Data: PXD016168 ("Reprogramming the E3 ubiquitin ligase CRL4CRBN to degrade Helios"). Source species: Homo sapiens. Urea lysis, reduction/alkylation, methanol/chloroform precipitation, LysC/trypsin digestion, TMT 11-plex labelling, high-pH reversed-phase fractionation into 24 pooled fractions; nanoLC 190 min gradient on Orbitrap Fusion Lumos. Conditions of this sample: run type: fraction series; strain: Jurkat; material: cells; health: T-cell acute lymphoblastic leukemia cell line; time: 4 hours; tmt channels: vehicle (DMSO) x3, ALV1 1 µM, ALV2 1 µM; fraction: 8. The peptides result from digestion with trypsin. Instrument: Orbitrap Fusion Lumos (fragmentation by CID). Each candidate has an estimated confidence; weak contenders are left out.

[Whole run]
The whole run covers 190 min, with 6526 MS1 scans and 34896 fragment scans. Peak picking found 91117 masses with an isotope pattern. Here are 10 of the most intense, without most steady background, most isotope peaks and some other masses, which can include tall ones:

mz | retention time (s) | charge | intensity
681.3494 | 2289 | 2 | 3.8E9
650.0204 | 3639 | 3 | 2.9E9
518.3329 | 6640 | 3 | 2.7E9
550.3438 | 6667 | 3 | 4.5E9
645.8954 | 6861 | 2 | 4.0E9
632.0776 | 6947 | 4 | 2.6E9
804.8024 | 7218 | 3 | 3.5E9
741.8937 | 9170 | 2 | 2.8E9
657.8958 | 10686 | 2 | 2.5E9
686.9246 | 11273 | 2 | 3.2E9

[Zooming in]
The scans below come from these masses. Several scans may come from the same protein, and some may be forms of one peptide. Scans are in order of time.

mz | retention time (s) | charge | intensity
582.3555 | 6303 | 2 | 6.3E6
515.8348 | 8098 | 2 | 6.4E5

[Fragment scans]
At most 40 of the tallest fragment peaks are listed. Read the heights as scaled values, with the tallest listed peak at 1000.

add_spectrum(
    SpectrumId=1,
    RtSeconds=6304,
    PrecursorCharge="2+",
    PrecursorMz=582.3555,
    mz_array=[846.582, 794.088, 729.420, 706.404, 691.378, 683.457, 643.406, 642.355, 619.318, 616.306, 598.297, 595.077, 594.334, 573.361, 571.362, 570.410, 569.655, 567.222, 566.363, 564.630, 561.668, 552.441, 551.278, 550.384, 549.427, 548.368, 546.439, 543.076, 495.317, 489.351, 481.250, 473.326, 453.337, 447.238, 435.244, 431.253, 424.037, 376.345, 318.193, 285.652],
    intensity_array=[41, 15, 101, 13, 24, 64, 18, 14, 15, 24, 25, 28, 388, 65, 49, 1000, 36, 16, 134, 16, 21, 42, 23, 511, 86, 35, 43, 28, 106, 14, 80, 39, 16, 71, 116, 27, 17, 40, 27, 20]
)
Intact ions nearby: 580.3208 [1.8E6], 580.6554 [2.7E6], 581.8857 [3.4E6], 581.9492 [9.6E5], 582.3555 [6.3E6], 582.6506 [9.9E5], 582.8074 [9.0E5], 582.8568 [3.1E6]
Fragment ions: 473.326 (y2), 683.457 (y4), 318.193 (b3), 481.250 (b4), 594.334 (b5), 691.378 (b6), 573.361 (p-H2O^2)
Best hit: FAVYLPPK[+229.1629] - 98%
From: S-formylglutathione hydrolase (ESD, P10768)

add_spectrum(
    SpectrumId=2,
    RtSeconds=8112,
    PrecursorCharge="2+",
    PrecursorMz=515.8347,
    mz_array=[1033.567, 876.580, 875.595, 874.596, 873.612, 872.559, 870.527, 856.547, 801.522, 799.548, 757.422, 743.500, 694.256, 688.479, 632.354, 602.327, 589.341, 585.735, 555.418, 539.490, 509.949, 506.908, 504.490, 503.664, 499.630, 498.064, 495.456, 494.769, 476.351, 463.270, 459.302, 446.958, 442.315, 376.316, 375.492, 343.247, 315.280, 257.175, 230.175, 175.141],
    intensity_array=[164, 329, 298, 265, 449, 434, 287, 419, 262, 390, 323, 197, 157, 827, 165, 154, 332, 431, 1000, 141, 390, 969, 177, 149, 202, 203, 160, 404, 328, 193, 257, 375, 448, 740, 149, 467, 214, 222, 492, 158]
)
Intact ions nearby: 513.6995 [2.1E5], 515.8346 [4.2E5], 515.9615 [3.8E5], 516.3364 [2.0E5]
Fragment ions: 589.341 (y5), 343.247 (b1), 442.315 (b2), 555.418 (b3), 799.548 (b5), 856.547 (b6)
Best hit: [+229.1629]-LVLPFGR - 98%
From: Fas-activated serine/threonine kinase (FASTK, Q14296)

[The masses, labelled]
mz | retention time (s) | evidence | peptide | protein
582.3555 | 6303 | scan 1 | FAVYLPPK[+229.1629] | ESD
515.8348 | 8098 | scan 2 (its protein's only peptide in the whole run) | [+229.1629]-LVLPFGR | FASTK (rests on one peptide)